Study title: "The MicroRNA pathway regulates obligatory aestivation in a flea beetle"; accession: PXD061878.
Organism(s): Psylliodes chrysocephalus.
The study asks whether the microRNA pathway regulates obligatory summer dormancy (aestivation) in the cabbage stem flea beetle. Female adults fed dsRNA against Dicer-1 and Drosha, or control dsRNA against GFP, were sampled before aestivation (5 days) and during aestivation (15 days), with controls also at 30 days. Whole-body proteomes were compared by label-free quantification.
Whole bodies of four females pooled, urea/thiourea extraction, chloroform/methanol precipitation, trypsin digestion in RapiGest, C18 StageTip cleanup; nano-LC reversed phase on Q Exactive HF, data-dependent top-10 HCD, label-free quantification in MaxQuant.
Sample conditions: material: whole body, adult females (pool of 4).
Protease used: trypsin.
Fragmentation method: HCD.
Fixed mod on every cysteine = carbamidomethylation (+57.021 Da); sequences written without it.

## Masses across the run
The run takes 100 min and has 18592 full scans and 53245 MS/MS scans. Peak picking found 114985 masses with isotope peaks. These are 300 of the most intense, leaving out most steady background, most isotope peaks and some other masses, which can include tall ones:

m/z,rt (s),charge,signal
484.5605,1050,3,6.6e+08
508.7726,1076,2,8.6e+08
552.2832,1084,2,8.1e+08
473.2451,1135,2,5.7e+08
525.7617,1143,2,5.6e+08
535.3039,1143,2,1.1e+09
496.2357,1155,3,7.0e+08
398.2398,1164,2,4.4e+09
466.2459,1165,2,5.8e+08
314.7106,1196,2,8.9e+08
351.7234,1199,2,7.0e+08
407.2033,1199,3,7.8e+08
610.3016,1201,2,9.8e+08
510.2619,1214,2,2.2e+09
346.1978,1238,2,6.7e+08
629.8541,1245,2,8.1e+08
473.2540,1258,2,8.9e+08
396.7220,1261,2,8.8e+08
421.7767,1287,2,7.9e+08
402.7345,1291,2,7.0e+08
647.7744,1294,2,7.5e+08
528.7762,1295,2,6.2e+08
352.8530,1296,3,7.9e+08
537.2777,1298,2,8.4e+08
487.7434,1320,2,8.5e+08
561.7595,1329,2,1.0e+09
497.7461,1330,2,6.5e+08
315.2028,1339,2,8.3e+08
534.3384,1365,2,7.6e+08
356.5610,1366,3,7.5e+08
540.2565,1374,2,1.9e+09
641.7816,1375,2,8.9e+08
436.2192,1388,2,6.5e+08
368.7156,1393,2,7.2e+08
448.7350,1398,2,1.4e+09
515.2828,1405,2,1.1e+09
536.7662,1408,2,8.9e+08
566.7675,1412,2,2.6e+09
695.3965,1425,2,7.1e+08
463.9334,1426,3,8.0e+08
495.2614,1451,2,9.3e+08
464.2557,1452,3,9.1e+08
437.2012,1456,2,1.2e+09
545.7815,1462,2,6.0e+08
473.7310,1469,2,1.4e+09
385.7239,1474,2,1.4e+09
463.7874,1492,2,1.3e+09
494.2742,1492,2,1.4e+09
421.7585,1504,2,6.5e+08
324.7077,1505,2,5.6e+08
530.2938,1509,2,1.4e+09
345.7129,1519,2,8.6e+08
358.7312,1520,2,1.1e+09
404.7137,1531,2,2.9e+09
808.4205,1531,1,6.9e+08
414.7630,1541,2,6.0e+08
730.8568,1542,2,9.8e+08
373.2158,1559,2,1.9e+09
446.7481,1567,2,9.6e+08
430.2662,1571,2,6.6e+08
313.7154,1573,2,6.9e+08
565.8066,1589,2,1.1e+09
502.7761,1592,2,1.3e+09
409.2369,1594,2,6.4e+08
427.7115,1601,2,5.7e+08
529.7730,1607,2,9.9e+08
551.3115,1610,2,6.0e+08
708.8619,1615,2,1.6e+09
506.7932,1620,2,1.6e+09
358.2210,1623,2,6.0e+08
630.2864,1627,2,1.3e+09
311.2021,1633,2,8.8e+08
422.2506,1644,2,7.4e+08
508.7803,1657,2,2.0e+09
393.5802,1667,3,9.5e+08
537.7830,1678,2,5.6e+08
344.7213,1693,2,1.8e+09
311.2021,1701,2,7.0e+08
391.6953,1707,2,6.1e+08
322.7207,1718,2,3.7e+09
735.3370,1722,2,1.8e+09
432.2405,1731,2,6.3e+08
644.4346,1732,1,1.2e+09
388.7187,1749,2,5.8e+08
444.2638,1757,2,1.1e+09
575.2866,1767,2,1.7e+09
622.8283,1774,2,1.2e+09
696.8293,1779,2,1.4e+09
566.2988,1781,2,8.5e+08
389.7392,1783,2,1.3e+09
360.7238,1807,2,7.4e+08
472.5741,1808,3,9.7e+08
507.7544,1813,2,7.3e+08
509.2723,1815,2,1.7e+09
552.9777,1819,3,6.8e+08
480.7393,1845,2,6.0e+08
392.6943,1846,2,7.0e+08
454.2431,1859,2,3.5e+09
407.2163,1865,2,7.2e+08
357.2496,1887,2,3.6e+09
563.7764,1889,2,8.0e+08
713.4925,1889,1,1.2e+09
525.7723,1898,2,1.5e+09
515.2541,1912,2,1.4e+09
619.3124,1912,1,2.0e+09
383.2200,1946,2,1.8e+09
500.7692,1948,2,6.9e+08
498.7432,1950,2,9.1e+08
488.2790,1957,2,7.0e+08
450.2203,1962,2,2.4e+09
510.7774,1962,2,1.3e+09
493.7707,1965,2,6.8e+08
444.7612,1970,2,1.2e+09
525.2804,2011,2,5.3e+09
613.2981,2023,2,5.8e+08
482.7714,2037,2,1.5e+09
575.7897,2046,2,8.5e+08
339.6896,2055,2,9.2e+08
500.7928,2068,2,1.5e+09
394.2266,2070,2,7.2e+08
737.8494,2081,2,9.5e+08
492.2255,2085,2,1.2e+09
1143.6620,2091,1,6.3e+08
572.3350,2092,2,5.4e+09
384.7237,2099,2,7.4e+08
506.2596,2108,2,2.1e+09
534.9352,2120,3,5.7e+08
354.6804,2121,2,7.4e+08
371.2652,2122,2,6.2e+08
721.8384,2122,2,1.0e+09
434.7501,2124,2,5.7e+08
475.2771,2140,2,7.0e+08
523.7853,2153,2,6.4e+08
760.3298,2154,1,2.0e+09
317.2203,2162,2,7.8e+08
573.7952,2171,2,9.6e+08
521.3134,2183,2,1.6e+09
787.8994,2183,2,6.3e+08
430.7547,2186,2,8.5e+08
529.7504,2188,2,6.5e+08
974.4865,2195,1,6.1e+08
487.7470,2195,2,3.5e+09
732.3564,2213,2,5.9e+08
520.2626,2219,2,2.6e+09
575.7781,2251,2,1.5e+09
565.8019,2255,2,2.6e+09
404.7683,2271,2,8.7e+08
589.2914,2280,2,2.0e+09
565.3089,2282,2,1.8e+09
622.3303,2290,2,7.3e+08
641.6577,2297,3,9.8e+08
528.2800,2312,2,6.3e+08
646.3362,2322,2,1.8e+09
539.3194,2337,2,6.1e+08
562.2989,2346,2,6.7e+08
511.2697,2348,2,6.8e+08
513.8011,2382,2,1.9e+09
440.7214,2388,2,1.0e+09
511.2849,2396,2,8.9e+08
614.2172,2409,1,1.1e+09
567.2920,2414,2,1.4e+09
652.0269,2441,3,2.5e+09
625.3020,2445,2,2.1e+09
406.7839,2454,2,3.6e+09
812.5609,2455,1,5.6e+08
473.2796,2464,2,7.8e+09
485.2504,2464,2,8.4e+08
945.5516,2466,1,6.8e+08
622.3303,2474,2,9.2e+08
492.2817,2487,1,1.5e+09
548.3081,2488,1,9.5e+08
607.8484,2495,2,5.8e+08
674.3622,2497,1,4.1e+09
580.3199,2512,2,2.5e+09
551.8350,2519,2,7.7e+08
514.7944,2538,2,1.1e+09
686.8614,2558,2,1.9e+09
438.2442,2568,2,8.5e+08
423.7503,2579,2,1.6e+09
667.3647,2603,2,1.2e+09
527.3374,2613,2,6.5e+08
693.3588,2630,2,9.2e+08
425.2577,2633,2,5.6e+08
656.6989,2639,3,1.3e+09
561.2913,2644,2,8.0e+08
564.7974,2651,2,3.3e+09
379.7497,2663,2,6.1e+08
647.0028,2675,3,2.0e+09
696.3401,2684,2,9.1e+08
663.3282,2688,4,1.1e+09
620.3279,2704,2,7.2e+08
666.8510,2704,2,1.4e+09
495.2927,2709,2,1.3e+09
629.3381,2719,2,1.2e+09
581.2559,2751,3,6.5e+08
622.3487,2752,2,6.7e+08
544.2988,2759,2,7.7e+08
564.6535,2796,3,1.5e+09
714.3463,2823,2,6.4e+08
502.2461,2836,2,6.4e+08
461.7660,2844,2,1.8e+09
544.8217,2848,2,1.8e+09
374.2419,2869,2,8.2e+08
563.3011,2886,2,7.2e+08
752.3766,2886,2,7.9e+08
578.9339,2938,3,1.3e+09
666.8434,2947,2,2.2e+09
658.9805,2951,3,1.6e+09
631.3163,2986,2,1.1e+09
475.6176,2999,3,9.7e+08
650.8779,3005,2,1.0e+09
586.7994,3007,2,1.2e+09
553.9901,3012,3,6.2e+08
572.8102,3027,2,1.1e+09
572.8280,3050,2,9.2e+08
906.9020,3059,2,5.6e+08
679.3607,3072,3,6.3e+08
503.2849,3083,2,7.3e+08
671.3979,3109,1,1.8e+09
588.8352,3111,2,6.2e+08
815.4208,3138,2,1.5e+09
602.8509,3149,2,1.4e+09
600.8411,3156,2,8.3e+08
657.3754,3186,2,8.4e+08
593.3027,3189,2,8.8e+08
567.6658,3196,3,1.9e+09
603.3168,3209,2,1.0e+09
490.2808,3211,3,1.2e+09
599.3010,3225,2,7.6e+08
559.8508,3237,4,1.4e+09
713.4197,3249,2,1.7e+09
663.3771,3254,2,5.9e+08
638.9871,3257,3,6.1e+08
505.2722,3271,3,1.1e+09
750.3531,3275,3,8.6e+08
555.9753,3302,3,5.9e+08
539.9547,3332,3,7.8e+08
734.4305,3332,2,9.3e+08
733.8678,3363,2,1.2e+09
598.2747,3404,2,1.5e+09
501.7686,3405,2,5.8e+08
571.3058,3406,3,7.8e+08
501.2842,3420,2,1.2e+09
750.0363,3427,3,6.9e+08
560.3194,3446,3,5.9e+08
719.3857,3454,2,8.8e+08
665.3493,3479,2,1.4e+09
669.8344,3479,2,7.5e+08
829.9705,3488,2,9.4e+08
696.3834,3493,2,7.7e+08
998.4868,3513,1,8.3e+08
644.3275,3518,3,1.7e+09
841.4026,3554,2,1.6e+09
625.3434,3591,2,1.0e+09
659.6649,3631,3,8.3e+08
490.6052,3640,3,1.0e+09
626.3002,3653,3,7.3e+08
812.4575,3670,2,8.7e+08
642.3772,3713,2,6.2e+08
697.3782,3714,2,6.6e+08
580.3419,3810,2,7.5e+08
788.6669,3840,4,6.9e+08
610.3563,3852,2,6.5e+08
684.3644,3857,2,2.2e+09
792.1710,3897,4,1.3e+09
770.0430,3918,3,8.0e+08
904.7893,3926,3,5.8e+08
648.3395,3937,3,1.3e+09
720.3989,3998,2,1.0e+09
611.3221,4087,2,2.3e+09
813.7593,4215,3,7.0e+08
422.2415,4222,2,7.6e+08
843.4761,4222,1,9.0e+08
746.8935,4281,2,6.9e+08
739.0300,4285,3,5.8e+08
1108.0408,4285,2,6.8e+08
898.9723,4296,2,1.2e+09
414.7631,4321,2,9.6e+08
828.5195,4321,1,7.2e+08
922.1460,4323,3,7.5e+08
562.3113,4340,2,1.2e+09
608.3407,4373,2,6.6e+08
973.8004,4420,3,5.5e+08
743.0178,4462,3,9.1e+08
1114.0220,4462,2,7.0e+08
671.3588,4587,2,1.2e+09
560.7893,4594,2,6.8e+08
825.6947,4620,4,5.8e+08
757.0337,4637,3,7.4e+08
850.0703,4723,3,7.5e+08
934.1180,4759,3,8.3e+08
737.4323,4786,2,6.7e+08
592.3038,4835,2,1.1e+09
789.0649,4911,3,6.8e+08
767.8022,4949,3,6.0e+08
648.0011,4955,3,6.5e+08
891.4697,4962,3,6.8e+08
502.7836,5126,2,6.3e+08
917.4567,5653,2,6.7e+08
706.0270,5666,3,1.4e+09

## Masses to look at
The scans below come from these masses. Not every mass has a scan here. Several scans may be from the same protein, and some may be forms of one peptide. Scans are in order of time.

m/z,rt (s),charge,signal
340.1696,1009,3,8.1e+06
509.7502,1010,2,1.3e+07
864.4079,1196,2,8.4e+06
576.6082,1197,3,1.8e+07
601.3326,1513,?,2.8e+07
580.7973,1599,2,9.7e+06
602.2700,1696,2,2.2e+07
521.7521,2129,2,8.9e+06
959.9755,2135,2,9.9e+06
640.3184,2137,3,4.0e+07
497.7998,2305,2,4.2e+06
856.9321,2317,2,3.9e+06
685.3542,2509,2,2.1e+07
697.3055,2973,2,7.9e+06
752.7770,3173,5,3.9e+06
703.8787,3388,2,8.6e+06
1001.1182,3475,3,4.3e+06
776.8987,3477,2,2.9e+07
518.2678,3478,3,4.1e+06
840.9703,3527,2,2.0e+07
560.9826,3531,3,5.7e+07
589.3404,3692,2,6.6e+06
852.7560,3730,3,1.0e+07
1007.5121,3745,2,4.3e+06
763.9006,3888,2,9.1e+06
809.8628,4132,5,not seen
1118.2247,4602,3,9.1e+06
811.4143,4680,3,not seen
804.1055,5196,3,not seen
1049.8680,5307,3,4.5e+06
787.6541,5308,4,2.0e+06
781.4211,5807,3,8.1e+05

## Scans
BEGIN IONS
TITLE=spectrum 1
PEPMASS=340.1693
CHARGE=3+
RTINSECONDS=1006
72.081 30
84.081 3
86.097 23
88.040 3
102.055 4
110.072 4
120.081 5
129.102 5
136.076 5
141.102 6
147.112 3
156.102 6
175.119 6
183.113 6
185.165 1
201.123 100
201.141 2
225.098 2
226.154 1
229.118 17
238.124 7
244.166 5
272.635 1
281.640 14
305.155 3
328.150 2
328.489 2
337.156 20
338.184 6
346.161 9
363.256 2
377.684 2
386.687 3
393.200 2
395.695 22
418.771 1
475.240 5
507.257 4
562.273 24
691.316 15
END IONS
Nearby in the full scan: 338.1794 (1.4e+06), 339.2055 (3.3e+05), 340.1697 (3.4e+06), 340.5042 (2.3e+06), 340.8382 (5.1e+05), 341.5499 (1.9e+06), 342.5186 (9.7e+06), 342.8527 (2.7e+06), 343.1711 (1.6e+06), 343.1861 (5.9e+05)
Putative peptide: DIVESHYR (99%)
Annotated peaks:
m/z 175.119: y1
m/z 338.184: y2
m/z 475.240: y3
m/z 238.124: y3++
m/z 562.273: y4
m/z 281.640: y4++
m/z 691.316: y5
m/z 346.161: y5++
m/z 395.695: y6++
m/z 229.118: b2
m/z 272.635: y4-H2O++
m/z 337.156: y5-H2O++
m/z 386.687: y6-H2O++
m/z 88.040: a1
m/z 201.123: a2
m/z 225.098: int. SH
m/z 72.081: immonium V
m/z 86.097: immonium L/I
m/z 102.055: immonium E
m/z 110.072: immonium H
m/z 136.076: immonium Y

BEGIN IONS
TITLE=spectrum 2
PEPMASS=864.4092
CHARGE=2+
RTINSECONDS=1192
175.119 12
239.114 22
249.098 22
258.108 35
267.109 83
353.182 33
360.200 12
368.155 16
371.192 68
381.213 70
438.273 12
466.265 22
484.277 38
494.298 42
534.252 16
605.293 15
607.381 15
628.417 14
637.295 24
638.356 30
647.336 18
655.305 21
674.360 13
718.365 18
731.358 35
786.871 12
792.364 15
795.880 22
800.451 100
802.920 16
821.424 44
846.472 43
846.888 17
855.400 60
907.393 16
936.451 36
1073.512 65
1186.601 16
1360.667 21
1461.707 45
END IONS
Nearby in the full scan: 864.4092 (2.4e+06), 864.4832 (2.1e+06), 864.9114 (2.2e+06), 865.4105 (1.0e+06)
Putative peptide: HETSSIHDFSAGVANR (99%)
Annotated peaks:
m/z 175.119: y1
m/z 360.200: y3
m/z 674.360: y7
m/z 821.424: y8
m/z 936.451: y9
m/z 1073.512: y10
m/z 1186.601: y11
m/z 1360.667: y13
m/z 1461.707: y14
m/z 731.358: y14++
m/z 795.880: y15++
m/z 267.109: b2
m/z 368.155: b3
m/z 655.305: b6
m/z 792.364: b7
m/z 907.393: b8
m/z 786.871: y15-H2O++
m/z 249.098: b2-H2O
m/z 637.295: b6-H2O
m/z 239.114: a2
m/z 855.400: parent-H2O++

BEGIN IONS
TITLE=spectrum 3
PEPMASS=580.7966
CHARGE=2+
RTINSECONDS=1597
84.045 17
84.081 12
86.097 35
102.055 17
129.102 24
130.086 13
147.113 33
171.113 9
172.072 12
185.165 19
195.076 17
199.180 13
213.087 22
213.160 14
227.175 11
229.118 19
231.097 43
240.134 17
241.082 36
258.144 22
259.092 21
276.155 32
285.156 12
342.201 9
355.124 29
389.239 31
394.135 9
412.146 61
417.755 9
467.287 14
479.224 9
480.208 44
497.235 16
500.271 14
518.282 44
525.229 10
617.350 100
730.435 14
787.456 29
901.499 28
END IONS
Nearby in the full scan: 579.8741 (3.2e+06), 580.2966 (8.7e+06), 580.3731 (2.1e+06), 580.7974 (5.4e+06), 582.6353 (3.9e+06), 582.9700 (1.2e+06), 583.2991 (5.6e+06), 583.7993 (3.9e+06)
Putative peptide: EENGIVEIEK isolated at M+1 (99%)
Annotated peaks:
m/z 147.113: y1
m/z 276.155: y2
m/z 389.239: y3
m/z 518.282: y4
m/z 617.350: y5
m/z 730.435: y6
m/z 787.456: y7
m/z 901.499: y8
m/z 259.092: b2
m/z 129.102: y1-H2O
m/z 130.086: y1-NH3
m/z 258.144: y2-H2O
m/z 500.271: y4-H2O
m/z 241.082: b2-H2O
m/z 355.124: b3-H2O
m/z 412.146: b4-H2O
m/z 525.229: b5-H2O
m/z 102.055: a1
m/z 231.097: a2
m/z 171.113: int. GI
m/z 172.072: int. NG
m/z 185.165: int. IV-CO
m/z 213.160: int. IV
m/z 229.118: int. VE
m/z 285.156: int. NGI
m/z 342.201: int. IVE
m/z 84.045: immonium E-H2O
m/z 84.081: immonium K-NH3
m/z 86.097: immonium L/I

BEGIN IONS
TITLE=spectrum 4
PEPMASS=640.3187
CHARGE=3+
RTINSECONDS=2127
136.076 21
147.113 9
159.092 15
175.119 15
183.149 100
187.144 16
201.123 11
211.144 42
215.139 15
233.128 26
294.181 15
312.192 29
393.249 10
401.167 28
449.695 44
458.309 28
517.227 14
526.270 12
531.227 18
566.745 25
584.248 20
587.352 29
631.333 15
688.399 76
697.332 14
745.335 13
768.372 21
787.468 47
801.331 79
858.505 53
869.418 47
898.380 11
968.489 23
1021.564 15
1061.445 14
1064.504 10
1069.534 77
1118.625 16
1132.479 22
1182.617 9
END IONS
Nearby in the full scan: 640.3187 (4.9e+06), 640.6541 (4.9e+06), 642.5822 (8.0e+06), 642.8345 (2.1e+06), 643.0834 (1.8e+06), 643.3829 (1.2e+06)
Putative peptide: RPASNCDPYAVTEAIVR (99%)
Annotated peaks:
m/z 175.119: y1
m/z 458.309: y4
m/z 587.352: y5
m/z 294.181: y5++
m/z 688.399: y6
m/z 787.468: y7
m/z 858.505: y8
m/z 1021.564: y9
m/z 1118.625: y10
m/z 526.270: b5
m/z 801.331: b7
m/z 401.167: b7++
m/z 898.380: b8
m/z 449.695: b8++
m/z 1061.445: b9
m/z 531.227: b9++
m/z 1132.479: b10
m/z 566.745: b10++
m/z 201.123: int. VT
m/z 136.076: immonium Y

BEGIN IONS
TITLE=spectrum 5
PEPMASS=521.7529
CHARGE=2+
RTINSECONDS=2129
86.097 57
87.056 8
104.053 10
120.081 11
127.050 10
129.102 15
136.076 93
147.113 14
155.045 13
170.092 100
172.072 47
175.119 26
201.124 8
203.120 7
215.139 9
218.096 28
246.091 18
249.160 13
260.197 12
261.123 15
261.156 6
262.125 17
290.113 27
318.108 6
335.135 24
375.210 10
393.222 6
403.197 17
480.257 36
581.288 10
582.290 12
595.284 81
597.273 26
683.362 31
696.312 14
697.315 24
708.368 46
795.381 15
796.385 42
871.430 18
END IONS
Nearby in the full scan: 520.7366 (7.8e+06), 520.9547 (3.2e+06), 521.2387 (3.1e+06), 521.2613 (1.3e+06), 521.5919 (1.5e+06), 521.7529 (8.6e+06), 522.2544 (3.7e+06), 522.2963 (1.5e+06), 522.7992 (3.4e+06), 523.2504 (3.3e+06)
Putative peptide: GNYLDSFAR (99%)
Annotated peaks:
m/z 175.119: y1
m/z 393.222: y3
m/z 480.257: y4
m/z 595.284: y5
m/z 708.368: y6
m/z 871.430: y7
m/z 172.072: b2
m/z 335.135: b3
m/z 155.045: b2-NH3
m/z 318.108: b3-NH3
m/z 86.097: immonium L/I
m/z 87.056: immonium N
m/z 120.081: immonium F
m/z 136.076: immonium Y

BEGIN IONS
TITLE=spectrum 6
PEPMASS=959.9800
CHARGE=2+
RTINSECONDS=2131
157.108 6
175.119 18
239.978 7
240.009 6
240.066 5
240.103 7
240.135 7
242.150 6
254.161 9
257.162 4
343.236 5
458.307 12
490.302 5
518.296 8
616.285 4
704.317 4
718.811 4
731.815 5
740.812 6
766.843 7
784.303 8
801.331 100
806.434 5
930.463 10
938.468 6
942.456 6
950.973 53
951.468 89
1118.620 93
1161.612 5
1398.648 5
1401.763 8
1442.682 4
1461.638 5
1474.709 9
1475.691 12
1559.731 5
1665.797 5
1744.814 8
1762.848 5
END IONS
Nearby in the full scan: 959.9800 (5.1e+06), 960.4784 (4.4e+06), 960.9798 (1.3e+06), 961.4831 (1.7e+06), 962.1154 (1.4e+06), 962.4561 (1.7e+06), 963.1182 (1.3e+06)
The same neutral mass as scan 4, in a different charge state and at about the same time. Shared peaks include scan 4's b7, y1, y4 and y10.
Putative peptide: RPASNCDPYAVTEAIVR (90%)
Annotated peaks:
m/z 175.119: y1
m/z 458.307: y4
m/z 1118.620: y10
m/z 1665.797: y15
m/z 1762.848: y16
m/z 254.161: b2
m/z 801.331: b7
m/z 616.285: b11++
m/z 1461.638: b13
m/z 766.843: b14++
m/z 1744.814: b16
m/z 157.108: y1-H2O
m/z 257.162: y2-NH3
m/z 784.303: b7-NH3
m/z 950.973: parent-H2O++
m/z 951.468: parent-NH3++

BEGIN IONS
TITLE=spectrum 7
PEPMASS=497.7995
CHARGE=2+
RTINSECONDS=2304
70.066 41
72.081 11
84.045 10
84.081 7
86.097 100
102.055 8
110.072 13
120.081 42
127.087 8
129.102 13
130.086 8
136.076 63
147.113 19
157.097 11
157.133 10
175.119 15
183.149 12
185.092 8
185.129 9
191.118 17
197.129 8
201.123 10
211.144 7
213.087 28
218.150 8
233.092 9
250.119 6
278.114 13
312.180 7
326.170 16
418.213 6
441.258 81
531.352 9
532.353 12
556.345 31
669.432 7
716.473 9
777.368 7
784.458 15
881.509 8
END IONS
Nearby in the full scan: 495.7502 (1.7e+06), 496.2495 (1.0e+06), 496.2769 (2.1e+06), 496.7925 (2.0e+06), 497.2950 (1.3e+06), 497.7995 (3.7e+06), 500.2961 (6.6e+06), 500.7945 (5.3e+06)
Putative peptide: LPDIPQAIK (98%)
Annotated peaks:
m/z 147.113: y1
m/z 556.345: y5
m/z 669.432: y6
m/z 784.458: y7
m/z 881.509: y8
m/z 441.258: y8++
m/z 211.144: b2
m/z 326.170: b3
m/z 129.102: y1-H2O
m/z 130.086: y1-NH3
m/z 183.149: a2
m/z 157.133: int. AI-CO
m/z 185.092: int. PD-CO
m/z 185.129: int. AI
m/z 213.087: int. PD
m/z 70.066: immonium P
m/z 84.045: immonium Q-NH3
m/z 84.081: immonium K-NH3
m/z 86.097: immonium L/I

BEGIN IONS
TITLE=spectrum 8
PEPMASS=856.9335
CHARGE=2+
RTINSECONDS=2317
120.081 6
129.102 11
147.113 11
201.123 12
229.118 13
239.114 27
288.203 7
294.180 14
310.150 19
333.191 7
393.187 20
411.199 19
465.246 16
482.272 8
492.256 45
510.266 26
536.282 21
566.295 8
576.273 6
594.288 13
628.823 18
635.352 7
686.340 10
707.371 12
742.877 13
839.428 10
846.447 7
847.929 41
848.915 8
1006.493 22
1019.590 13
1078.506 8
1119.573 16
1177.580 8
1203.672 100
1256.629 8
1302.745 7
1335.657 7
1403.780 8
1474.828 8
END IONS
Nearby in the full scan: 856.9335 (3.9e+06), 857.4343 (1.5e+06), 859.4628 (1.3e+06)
Putative peptide: EVLDHLNEQVAGNFK (99%)
Annotated peaks:
m/z 147.113: y1
m/z 294.180: y2
m/z 465.246: y4
m/z 536.282: y5
m/z 635.352: y6
m/z 1006.493: y9
m/z 1119.573: y10
m/z 1256.629: y11
m/z 628.823: y11++
m/z 686.340: y12++
m/z 742.877: y13++
m/z 229.118: b2
m/z 594.288: b5
m/z 707.371: b6
m/z 1078.506: b9
m/z 1177.580: b10
m/z 129.102: y1-H2O
m/z 576.273: b5-H2O
m/z 201.123: a2
m/z 566.295: a5
m/z 847.929: parent-H2O++
m/z 120.081: immonium F

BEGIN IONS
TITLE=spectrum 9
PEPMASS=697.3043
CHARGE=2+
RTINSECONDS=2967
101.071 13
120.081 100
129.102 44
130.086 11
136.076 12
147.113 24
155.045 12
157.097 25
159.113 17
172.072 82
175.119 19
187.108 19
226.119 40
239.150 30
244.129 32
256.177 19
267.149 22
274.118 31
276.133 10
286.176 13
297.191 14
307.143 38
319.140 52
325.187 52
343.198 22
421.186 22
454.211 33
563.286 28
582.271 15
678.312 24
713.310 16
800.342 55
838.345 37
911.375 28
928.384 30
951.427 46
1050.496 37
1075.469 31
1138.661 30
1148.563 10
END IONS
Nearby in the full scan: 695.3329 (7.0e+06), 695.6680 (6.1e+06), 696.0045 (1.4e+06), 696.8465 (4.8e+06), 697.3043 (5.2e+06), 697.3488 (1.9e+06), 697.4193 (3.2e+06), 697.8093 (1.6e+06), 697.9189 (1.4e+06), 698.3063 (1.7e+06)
Putative peptide: GNFFQSMQFCK (99%)
Annotated peaks:
m/z 147.113: y1
m/z 307.143: y2
m/z 454.211: y3
m/z 582.271: y4
m/z 713.310: y5
m/z 800.342: y6
m/z 1075.469: y8
m/z 172.072: b2
m/z 319.140: b3
m/z 129.102: y1-H2O
m/z 130.086: y1-NH3
m/z 911.375: y7-NH3
m/z 155.045: b2-NH3
m/z 276.133: int. FQ
m/z 101.071: immonium Q
m/z 120.081: immonium F

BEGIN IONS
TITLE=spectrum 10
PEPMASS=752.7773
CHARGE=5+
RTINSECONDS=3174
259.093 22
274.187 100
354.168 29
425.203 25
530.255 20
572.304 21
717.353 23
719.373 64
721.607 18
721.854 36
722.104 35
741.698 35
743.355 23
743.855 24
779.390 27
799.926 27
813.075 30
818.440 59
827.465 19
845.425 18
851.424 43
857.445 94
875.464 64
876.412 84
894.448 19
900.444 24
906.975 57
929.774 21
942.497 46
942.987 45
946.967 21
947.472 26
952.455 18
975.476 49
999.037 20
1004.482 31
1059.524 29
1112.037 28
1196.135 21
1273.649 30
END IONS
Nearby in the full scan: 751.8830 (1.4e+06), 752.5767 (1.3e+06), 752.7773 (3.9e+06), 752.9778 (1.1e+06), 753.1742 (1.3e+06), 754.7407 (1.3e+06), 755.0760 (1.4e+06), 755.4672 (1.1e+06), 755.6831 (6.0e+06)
Putative peptide: KLQSDFVGPSFDTISSVGPHGAIIHYQPSDSTDVR isolated at M+2 (90%)
Annotated peaks:
m/z 274.187: y2
m/z 876.412: y8
m/z 946.967: y17++
m/z 975.476: y18++
m/z 1112.037: y21++
m/z 741.698: y21+++
m/z 779.390: y22+++
m/z 813.075: y23+++
m/z 851.424: y24+++
m/z 900.444: y25+++
m/z 572.304: b5
m/z 719.373: b6
m/z 818.440: b7
m/z 875.464: b8
m/z 1059.524: y20-H2O++
m/z 857.445: b8-H2O
m/z 947.472: y17++ isotope

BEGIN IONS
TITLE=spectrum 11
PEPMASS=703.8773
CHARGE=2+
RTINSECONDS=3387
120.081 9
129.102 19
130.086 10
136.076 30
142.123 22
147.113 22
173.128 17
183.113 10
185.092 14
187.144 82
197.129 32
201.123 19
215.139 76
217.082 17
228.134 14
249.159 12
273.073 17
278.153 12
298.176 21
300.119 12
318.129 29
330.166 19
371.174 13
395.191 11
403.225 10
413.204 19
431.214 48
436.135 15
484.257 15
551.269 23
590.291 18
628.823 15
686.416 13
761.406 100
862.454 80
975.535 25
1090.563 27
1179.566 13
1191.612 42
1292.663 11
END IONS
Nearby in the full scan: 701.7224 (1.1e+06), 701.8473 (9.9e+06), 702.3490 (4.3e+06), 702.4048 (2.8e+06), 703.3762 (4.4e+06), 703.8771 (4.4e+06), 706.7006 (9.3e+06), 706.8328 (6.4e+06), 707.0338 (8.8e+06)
Putative peptide: ITTDITPICLMK isolated at M+1 (99%)
Annotated peaks:
m/z 147.113: y1
m/z 278.153: y2
m/z 551.269: y4
m/z 761.406: y6
m/z 862.454: y7
m/z 975.535: y8
m/z 1090.563: y9
m/z 1191.612: y10
m/z 1292.663: y11
m/z 215.139: b2
m/z 431.214: b4
m/z 129.102: y1-H2O
m/z 130.086: y1-NH3
m/z 197.129: b2-H2O
m/z 298.176: b3-H2O
m/z 413.204: b4-H2O
m/z 187.144: a2
m/z 217.082: int. TD
m/z 300.119: int. TTD-H2O
m/z 318.129: int. TTD
m/z 330.166: int. TDI
m/z 371.174: int. PIC
m/z 484.257: int. PICL

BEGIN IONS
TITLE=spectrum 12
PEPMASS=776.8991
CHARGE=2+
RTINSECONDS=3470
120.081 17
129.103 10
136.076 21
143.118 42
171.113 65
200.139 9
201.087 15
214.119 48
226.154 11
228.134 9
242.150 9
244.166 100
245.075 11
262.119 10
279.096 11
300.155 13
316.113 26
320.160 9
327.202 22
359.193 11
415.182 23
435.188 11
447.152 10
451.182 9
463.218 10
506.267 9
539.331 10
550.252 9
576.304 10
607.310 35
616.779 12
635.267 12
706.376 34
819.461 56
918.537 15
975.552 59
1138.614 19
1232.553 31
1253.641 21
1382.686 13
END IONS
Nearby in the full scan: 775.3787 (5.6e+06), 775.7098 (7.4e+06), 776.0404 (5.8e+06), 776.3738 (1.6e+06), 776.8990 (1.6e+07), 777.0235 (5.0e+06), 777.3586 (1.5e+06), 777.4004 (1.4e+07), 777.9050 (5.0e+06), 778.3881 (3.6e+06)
Putative peptide: VAEDYGVIVTFDPK (99%)
Annotated peaks:
m/z 244.166: y2
m/z 359.193: y3
m/z 607.310: y5
m/z 706.376: y6
m/z 819.461: y7
m/z 918.537: y8
m/z 975.552: y9
m/z 1138.614: y10
m/z 1253.641: y11
m/z 1382.686: y12
m/z 171.113: b2
m/z 300.155: b3
m/z 415.182: b4
m/z 635.267: b6
m/z 129.103: y1-H2O
m/z 226.154: y2-H2O
m/z 143.118: a2
m/z 201.087: int. AE
m/z 245.075: int. ED
m/z 279.096: int. DY
m/z 316.113: int. AED
m/z 320.160: int. YGV
m/z 435.188: int. DYGV
m/z 463.218: int. VTFD
m/z 120.081: immonium F
m/z 136.076: immonium Y

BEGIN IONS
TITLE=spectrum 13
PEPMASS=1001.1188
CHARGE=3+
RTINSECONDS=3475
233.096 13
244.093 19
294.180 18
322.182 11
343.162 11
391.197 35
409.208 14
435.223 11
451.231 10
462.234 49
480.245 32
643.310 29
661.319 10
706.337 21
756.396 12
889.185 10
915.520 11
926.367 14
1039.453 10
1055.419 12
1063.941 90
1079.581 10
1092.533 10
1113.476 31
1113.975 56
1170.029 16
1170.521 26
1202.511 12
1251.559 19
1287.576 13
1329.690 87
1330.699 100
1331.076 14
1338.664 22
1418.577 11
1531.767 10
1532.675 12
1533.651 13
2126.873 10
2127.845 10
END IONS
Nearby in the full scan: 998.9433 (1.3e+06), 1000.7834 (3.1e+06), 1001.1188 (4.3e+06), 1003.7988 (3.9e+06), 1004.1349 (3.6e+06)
Putative peptide: EPISAYIVPSSDAHNSEYLAECDEFR isolated at M+2 (90%)
Annotated peaks:
m/z 451.231: y3
m/z 926.367: y7
m/z 1039.453: y8
m/z 1202.511: y9
m/z 2126.873: y18
m/z 1063.941: y18++
m/z 1113.476: y19++
m/z 1251.559: y21++
m/z 661.319: b6
m/z 1055.419: y18-NH3++
m/z 409.208: b4-H2O
m/z 480.245: b5-H2O
m/z 643.310: b6-H2O
m/z 756.396: b7-H2O
m/z 1331.076: b24-NH3++
m/z 435.223: int. ISAY
m/z 1113.975: y19++ isotope

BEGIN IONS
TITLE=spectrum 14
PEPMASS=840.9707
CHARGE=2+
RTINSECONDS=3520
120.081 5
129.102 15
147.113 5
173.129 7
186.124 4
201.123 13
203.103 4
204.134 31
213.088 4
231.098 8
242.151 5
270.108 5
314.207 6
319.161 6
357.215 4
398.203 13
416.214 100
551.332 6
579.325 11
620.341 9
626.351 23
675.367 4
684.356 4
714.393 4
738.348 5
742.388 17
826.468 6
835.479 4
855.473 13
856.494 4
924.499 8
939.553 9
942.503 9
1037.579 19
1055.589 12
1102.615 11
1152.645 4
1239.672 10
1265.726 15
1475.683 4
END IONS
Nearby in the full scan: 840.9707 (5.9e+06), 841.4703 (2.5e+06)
Putative peptide: SLIQHYLSLPIPDGK (99%)
Annotated peaks:
m/z 147.113: y1
m/z 204.134: y2
m/z 319.161: y3
m/z 416.214: y4
m/z 626.351: y6
m/z 826.468: y8
m/z 939.553: y9
m/z 1102.615: y10
m/z 1239.672: y11
m/z 620.341: y11++
m/z 201.123: b2
m/z 314.207: b3
m/z 579.325: b5
m/z 742.388: b6
m/z 855.473: b7
m/z 942.503: b8
m/z 1055.589: b9
m/z 1152.645: b10
m/z 1265.726: b11
m/z 129.102: y1-H2O
m/z 186.124: y2-H2O
m/z 398.203: y4-H2O
m/z 675.367: y12-H2O++
m/z 924.499: b8-H2O
m/z 1037.579: b9-H2O
m/z 173.129: a2
m/z 551.332: a5
m/z 714.393: a6
m/z 213.088: int. PD
m/z 242.151: int. IQ
m/z 270.108: int. PDG

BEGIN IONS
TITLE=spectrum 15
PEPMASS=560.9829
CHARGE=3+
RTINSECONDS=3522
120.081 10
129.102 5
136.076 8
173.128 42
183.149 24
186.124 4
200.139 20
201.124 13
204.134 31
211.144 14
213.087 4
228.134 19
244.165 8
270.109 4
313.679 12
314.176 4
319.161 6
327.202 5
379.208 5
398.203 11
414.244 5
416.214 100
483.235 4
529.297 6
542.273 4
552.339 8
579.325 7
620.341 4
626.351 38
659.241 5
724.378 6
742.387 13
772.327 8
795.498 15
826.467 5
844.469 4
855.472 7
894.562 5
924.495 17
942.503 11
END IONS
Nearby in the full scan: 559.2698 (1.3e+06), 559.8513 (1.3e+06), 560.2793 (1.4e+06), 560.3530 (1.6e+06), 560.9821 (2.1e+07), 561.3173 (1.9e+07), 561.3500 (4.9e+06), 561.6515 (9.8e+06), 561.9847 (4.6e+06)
The same neutral mass as scan 14, at another charge and at about the same time. Recurring here: scan 14's b7, b8, y2, y3, y4, y6, y8 and y11++.
Putative peptide: SLIQHYLSLPIPDGK (99%)
Annotated peaks:
m/z 204.134: y2
m/z 319.161: y3
m/z 416.214: y4
m/z 529.297: y5
m/z 626.351: y6
m/z 313.679: y6++
m/z 826.467: y8
m/z 620.341: y11++
m/z 201.124: b2
m/z 579.325: b5
m/z 742.387: b6
m/z 855.472: b7
m/z 942.503: b8
m/z 129.102: y1-H2O
m/z 186.124: y2-H2O
m/z 398.203: y4-H2O
m/z 724.378: b6-H2O
m/z 924.495: b8-H2O
m/z 173.128: a2
m/z 183.149: int. LP-CO
m/z 211.144: int. LP
m/z 213.087: int. PD
m/z 270.109: int. PDG
m/z 379.208: int. IQH
m/z 542.273: int. IQHY
m/z 136.076: immonium Y

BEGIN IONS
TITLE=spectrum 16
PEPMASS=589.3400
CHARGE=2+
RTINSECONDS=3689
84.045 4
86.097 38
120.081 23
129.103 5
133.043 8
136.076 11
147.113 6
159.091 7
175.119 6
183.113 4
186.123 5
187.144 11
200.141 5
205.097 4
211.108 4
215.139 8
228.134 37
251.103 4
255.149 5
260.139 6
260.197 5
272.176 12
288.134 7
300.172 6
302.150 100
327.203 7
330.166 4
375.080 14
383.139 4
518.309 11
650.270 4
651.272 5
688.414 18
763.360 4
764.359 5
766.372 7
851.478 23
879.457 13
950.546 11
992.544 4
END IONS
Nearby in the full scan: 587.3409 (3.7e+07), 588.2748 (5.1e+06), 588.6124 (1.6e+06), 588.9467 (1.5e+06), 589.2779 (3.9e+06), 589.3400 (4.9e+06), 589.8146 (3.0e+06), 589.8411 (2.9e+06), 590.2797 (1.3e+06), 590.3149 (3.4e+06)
Putative peptide: INVYGLPFVR (99%)
Annotated peaks:
m/z 175.119: y1
m/z 518.309: y4
m/z 688.414: y6
m/z 851.478: y7
m/z 950.546: y8
m/z 228.134: b2
m/z 327.203: b3
m/z 211.108: b2-NH3
m/z 200.141: a2
m/z 86.097: immonium L/I
m/z 120.081: immonium F
m/z 136.076: immonium Y

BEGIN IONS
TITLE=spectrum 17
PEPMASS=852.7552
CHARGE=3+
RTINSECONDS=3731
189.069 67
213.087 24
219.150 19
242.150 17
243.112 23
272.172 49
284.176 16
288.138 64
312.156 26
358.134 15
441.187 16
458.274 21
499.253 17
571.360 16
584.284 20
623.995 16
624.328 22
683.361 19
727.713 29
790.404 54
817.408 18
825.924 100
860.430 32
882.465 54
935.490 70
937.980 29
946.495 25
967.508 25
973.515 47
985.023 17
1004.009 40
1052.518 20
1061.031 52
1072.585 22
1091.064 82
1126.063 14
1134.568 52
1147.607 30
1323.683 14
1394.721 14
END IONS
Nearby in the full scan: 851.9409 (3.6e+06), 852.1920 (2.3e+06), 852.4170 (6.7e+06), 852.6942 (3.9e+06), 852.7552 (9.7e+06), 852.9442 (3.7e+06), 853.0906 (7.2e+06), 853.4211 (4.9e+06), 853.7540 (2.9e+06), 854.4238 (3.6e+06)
Putative peptide: GMVFNDQIAGQANHVICEISVPR isolated at M+1 (99%)
Annotated peaks:
m/z 272.172: y2
m/z 458.274: y4
m/z 571.360: y5
m/z 860.430: y7
m/z 973.515: y8
m/z 1072.585: y9
m/z 1323.683: y11
m/z 1394.721: y12
m/z 790.404: y14++
m/z 825.924: y15++
m/z 882.465: y16++
m/z 946.495: y17++
m/z 1004.009: y18++
m/z 1061.031: y19++
m/z 1134.568: y20++
m/z 189.069: b2
m/z 288.138: b3
m/z 817.408: y15-NH3++
m/z 937.980: y17-NH3++
m/z 1052.518: y19-NH3++
m/z 242.150: int. QI
m/z 358.134: int. NDQ

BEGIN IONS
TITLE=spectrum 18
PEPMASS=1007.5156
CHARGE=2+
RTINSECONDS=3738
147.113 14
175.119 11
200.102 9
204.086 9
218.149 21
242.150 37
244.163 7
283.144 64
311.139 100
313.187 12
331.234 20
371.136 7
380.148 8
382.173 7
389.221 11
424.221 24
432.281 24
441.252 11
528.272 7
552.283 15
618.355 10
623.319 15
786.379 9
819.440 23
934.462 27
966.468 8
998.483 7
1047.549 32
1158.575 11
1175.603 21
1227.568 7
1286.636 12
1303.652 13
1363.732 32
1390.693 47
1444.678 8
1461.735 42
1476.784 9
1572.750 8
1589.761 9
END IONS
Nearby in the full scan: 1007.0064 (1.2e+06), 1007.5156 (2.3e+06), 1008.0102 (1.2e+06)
Putative peptide: YFLQASQQLDSNWTLAK isolated at M+1 (90%)
Annotated peaks:
m/z 147.113: y1
m/z 218.149: y2
m/z 331.234: y3
m/z 432.281: y4
m/z 618.355: y5
m/z 819.440: y7
m/z 934.462: y8
m/z 1047.549: y9
m/z 1175.603: y10
m/z 1303.652: y11
m/z 1390.693: y12
m/z 1461.735: y13
m/z 311.139: b2
m/z 424.221: b3
m/z 552.283: b4
m/z 623.319: b5
m/z 966.468: b8
m/z 1158.575: y10-NH3
m/z 1286.636: y11-NH3
m/z 1572.750: y14-NH3
m/z 283.144: a2
m/z 998.483: parent-NH3++
m/z 200.102: int. QA
m/z 242.150: int. LQ
m/z 313.187: int. LQA

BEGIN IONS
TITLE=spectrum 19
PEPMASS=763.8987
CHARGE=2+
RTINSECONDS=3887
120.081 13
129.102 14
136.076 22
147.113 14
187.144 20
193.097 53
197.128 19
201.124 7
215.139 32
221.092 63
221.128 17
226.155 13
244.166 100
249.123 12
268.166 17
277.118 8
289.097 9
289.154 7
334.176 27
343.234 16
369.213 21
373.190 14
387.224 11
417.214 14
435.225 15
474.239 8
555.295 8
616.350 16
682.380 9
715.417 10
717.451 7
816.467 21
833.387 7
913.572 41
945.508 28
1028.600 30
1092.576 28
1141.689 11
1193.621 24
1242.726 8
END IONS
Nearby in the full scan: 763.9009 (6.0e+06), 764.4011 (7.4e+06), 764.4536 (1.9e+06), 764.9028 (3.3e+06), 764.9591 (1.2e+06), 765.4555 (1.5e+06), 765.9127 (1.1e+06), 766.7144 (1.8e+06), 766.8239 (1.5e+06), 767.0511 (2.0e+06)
Putative peptide: GYLTFETVCLVPK (99%)
Annotated peaks:
m/z 147.113: y1
m/z 244.166: y2
m/z 343.234: y3
m/z 616.350: y5
m/z 715.417: y6
m/z 816.467: y7
m/z 945.508: y8
m/z 1092.576: y9
m/z 1193.621: y10
m/z 221.092: b2
m/z 334.176: b3
m/z 435.225: b4
m/z 129.102: y1-H2O
m/z 226.155: y2-H2O
m/z 417.214: b4-H2O
m/z 193.097: a2
m/z 197.128: int. VP
m/z 201.124: int. TV
m/z 221.128: int. TF-CO
m/z 249.123: int. TF
m/z 277.118: int. FE
m/z 373.190: int. VCL
m/z 474.239: int. TVCL
m/z 120.081: immonium F
m/z 136.076: immonium Y
Likely interfering peptide: LTATIDPVSGIIISK, charge 2, m/z 764.45; its peaks: b2 215.139, b4 387.224, y7 717.451, y9 913.572, y10 1028.600, y11 1141.689, y12 1242.726

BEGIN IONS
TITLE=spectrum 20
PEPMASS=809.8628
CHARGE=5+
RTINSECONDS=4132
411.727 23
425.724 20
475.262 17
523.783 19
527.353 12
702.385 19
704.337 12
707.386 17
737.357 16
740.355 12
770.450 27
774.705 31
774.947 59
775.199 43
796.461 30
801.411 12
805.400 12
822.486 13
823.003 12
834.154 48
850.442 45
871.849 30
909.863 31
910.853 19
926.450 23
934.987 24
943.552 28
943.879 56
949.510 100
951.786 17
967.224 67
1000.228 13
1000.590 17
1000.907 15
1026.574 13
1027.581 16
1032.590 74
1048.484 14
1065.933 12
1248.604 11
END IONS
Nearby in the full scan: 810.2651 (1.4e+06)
Putative peptide: LEATGHQLVPVATNLIDLLWTDRPARPTNPVKPLAVK isolated at M+1 (80%); or LEATGHQLVPVATNLIDLLWTDRPARPTN(+0.98)PVKPLAVK (5%); or another sequence or form (15%)
A deamidated peptide is hard to tell from a heavier isotope of the unmodified one.
Annotated peaks, taking the likeliest candidate:
m/z 527.353: y5
m/z 796.461: y21+++
m/z 834.154: y22+++
m/z 871.849: y23+++
m/z 909.863: y24+++
m/z 943.552: y25+++
m/z 967.224: y26+++
m/z 1000.228: y27+++
m/z 1032.590: y28+++
m/z 737.357: b7
m/z 850.442: b8
m/z 425.724: b8++
m/z 949.510: b9
m/z 475.262: b9++
m/z 523.783: b10++
m/z 707.386: b14-H2O++
m/z 943.879: y25+++ isotope

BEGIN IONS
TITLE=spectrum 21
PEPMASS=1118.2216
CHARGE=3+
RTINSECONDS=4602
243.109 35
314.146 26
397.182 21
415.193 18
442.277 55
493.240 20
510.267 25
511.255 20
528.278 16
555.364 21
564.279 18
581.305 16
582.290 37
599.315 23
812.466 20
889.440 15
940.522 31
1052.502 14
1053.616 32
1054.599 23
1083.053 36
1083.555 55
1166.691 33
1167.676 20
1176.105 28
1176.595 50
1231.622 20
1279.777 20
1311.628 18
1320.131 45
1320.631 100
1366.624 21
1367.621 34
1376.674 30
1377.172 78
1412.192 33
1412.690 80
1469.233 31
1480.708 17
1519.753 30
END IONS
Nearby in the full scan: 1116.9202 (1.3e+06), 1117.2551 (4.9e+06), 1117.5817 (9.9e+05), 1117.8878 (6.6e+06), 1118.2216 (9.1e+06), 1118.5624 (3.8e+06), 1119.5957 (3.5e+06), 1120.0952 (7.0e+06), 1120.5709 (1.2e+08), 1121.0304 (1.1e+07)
Putative peptide: unknown
Several fragments fit a peptide of similar m/z: NAGATLAICQWGFDDEANHLLLQQELPAVR, charge 3, m/z 1117.55; its peaks: b3 243.109, b4 314.146, b5 415.193, y4 442.277, b6 528.278, y5 555.364, b7 599.315, y7 812.466, y8 940.522, y10 1166.691, y11 1279.777

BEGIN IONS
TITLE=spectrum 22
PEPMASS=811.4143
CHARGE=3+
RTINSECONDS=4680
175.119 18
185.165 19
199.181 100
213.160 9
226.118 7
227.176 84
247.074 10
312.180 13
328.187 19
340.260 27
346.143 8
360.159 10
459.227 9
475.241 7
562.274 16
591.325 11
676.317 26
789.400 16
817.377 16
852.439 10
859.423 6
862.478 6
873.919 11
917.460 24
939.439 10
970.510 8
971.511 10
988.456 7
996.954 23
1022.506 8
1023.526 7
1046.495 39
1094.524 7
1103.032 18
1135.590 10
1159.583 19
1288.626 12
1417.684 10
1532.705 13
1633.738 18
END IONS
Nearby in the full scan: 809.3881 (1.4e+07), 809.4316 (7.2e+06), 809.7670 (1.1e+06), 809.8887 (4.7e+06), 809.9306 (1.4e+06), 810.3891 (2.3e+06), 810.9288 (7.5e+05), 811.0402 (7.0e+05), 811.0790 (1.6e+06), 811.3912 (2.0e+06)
Putative peptide: LILVDMLTDEELEQLNSYHR isolated at M+1 (99%)
Annotated peaks:
m/z 175.119: y1
m/z 312.180: y2
m/z 475.241: y3
m/z 562.274: y4
m/z 676.317: y5
m/z 789.400: y6
m/z 917.460: y7
m/z 1046.495: y8
m/z 1159.583: y9
m/z 1288.626: y10
m/z 1532.705: y12
m/z 1633.738: y13
m/z 817.377: y13++
m/z 873.919: y14++
m/z 939.439: y15++
m/z 996.954: y16++
m/z 1103.032: y18++
m/z 227.176: b2
m/z 340.260: b3
m/z 1094.524: y18-NH3++
m/z 199.181: a2
m/z 185.165: int. LV-CO
m/z 213.160: int. LV
m/z 247.074: int. DM
m/z 328.187: int. LVD
m/z 346.143: int. VDM
m/z 360.159: int. DML
m/z 459.227: int. LVDM

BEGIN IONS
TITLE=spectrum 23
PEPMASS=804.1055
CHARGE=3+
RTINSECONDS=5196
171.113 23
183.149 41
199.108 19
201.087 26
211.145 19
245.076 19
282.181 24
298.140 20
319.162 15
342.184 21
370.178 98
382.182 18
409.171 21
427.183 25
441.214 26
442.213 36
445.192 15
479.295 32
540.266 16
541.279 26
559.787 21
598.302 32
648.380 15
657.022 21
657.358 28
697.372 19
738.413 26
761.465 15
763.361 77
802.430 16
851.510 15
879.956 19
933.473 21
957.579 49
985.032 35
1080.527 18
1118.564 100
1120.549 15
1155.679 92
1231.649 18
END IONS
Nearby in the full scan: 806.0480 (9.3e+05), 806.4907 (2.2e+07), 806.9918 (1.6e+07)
Putative peptide: EDVTLPCLAVGVPTPVITWTIK isolated at M+1 (90%)
Annotated peaks:
m/z 648.380: y5
m/z 761.465: y6
m/z 957.579: y8
m/z 479.295: y8++
m/z 1155.679: y10
m/z 245.076: b2
m/z 445.192: b4
m/z 427.183: b4-H2O
m/z 540.266: b5-H2O
m/z 1080.527: b10-H2O
m/z 442.213: int. PCLA
m/z 541.279: int. PCLAV
m/z 598.302: int. PCLAVG

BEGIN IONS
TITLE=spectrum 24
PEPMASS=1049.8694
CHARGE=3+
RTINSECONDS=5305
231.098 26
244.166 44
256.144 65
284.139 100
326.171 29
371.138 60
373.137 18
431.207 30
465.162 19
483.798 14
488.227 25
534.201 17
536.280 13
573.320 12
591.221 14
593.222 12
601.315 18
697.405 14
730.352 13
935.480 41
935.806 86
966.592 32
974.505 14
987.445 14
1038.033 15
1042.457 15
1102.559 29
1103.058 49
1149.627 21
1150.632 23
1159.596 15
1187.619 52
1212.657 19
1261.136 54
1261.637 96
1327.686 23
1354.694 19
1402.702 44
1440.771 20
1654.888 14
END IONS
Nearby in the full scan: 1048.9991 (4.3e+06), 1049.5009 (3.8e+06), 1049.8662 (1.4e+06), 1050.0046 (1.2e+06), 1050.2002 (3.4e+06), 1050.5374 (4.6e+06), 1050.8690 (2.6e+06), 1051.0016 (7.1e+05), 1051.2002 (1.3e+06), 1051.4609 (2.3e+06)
Putative peptide: ETIPWFGIEQEYTLLDMDLRPLGWPK (99%)
Annotated peaks:
m/z 244.166: y2
m/z 697.405: y6
m/z 966.592: y8
m/z 483.798: y8++
m/z 1212.657: y10
m/z 1327.686: y11
m/z 1440.771: y12
m/z 1654.888: y14
m/z 1038.033: y17++
m/z 1102.559: y18++
m/z 1187.619: y20++
m/z 1261.136: y21++
m/z 1402.702: y23++
m/z 935.480: y23+++
m/z 231.098: b2
m/z 326.171: b3-H2O
m/z 431.207: int. PWF
m/z 488.227: int. PWFG
m/z 601.315: int. PWFGI
m/z 730.352: int. PWFGIE
m/z 935.806: y23+++ isotope
m/z 1103.058: y18++ isotope
m/z 1261.637: y21++ isotope

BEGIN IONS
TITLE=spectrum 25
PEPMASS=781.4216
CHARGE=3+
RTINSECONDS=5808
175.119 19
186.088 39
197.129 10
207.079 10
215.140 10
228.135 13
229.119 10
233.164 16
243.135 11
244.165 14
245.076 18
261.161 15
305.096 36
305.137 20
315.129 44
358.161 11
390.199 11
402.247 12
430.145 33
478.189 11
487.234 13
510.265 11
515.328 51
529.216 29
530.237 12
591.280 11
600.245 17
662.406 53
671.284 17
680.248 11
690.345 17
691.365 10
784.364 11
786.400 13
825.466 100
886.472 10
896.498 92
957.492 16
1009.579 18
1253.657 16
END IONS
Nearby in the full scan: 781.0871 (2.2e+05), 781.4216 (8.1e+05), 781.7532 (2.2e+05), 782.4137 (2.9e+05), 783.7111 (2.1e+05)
Putative peptide: NAEYLVLTALDEIAYFLNLR isolated at M+1 (99%)
Annotated peaks:
m/z 175.119: y1
m/z 402.247: y3
m/z 515.328: y4
m/z 662.406: y5
m/z 825.466: y6
m/z 896.498: y7
m/z 1009.579: y8
m/z 1253.657: y10
m/z 186.088: b2
m/z 315.129: b3
m/z 478.189: b4
m/z 591.280: b5
m/z 690.345: b6
m/z 786.400: b7-NH3
m/z 886.472: b8-H2O
m/z 957.492: b9-H2O
m/z 197.129: int. LT-H2O
m/z 215.140: int. LT
m/z 228.135: int. LN
m/z 229.119: int. LD
m/z 233.164: int. FL-CO
m/z 243.135: int. EI
m/z 245.076: int. DE
m/z 261.161: int. FL
m/z 358.161: int. LDE

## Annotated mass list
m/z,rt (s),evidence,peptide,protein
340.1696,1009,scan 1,DIVESHYR,Glutamine synthetase (A0A9P0G9M5)
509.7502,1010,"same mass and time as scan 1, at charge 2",DIVESHYR,Glutamine synthetase (A0A9P0G9M5)
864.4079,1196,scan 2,HETSSIHDFSAGVANR,Glutamine synthetase (A0A9P0G9M5)
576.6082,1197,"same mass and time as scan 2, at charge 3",HETSSIHDFSAGVANR,Glutamine synthetase (A0A9P0G9M5)
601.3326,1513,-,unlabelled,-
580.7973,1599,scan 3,EENGIVEIEK isolated at M+1,Glutamine synthetase (A0A9P0G9M5)
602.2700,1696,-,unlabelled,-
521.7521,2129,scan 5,GNYLDSFAR,Uncharacterized protein (A0A9P0GCH6)
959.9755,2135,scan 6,RPASNCDPYAVTEAIVR,Glutamine synthetase (A0A9P0G9M5)
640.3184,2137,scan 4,RPASNCDPYAVTEAIVR,Glutamine synthetase (A0A9P0G9M5)
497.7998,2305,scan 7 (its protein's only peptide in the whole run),LPDIPQAIK,AP complex mu/sigma subunit domain-containing protein (A0A9P0GFP9) (rests on one peptide)
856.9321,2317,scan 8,EVLDHLNEQVAGNFK,Uncharacterized protein (A0A9P0GCH6)
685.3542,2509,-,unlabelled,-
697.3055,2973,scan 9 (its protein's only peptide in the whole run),GNFFQSMQFCK,C-type lectin domain-containing protein (A0A9P0CH34) (rests on one peptide)
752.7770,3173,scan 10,KLQSDFVGPSFDTISSVGPHGAIIHYQPSDSTDVR isolated at M+2,Uncharacterized protein (A0A9P0GCH6)
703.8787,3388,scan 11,ITTDITPICLMK isolated at M+1,Uncharacterized protein (A0A9P0GCH6)
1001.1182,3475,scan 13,EPISAYIVPSSDAHNSEYLAECDEFR isolated at M+2,Uncharacterized protein (A0A9P0GCH6)
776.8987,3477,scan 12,VAEDYGVIVTFDPK,Glutamine synthetase (A0A9P0G9M5)
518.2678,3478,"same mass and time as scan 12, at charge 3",VAEDYGVIVTFDPK,Glutamine synthetase (A0A9P0G9M5)
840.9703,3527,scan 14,SLIQHYLSLPIPDGK,Glutamine synthetase (A0A9P0G9M5)
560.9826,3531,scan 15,SLIQHYLSLPIPDGK,Glutamine synthetase (A0A9P0G9M5)
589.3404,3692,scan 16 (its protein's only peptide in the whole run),INVYGLPFVR,Down syndrome cell adhesion molecule-like protein Dscam2 (A0A9P0CSR9) (rests on one peptide)
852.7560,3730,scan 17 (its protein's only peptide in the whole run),GMVFNDQIAGQANHVICEISVPR isolated at M+1,C-type lectin domain-containing protein (A0A9P0CH34) (rests on one peptide)
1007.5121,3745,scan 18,YFLQASQQLDSNWTLAK isolated at M+1,Uncharacterized protein (A0A9P0GCH6)
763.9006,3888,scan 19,GYLTFETVCLVPK,Uncharacterized protein (A0A9P0GCH6)
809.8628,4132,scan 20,LEATGHQLVPVATNLIDLLWTDRPARPTNPVKPLAVK isolated at M+1 (uncertain),Uncharacterized protein (A0A9P0GCH6)
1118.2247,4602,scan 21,unlabelled,-
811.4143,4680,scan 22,LILVDMLTDEELEQLNSYHR isolated at M+1,Uncharacterized protein (A0A9P0GCH6)
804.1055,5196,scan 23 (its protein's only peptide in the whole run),EDVTLPCLAVGVPTPVITWTIK isolated at M+1,Down syndrome cell adhesion molecule-like protein Dscam2 (A0A9P0CSR9) (rests on one peptide)
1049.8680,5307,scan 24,ETIPWFGIEQEYTLLDMDLRPLGWPK,Glutamine synthetase (A0A9P0G9M5)
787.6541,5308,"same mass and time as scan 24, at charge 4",ETIPWFGIEQEYTLLDMDLRPLGWPK,Glutamine synthetase (A0A9P0G9M5)
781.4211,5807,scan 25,NAEYLVLTALDEIAYFLNLR isolated at M+1,Uncharacterized protein (A0A9P0GCH6)

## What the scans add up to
- Scans 1, 2, 3, 4, 6, 12, 14, 15 and 24: 7 peptides of Glutamine synthetase (PSYICH_LOCUS2371, A0A9P0G9M5). These scans cover residues 16-30, 131-156, 179-186, 233-246, 268-277, 309-324 and 346-362 of its 368 residues.
- Scans 5, 8, 10, 11, 13, 18, 19, 20, 22 and 25: 10 peptides of Uncharacterized protein (PSYICH_LOCUS5437, A0A9P0GCH6). These scans cover residues 58-83, 111-127, 169-205, 226-245, 278-292, 334-345, 397-431, 491-499, 582-594 and 598-617 of its 648 residues.
- Scans 9 and 17: 2 peptides of C-type lectin domain-containing protein (PSYICH_LOCUS4337, A0A9P0CH34). These scans cover residues 63-73 and 157-179 of its 183 residues.
- Scans 16 and 23: 2 peptides of Down syndrome cell adhesion molecule-like protein Dscam2 (PSYICH_LOCUS5785, A0A9P0CSR9). These scans cover residues 510-519 and 1323-1344 of its 1947 residues.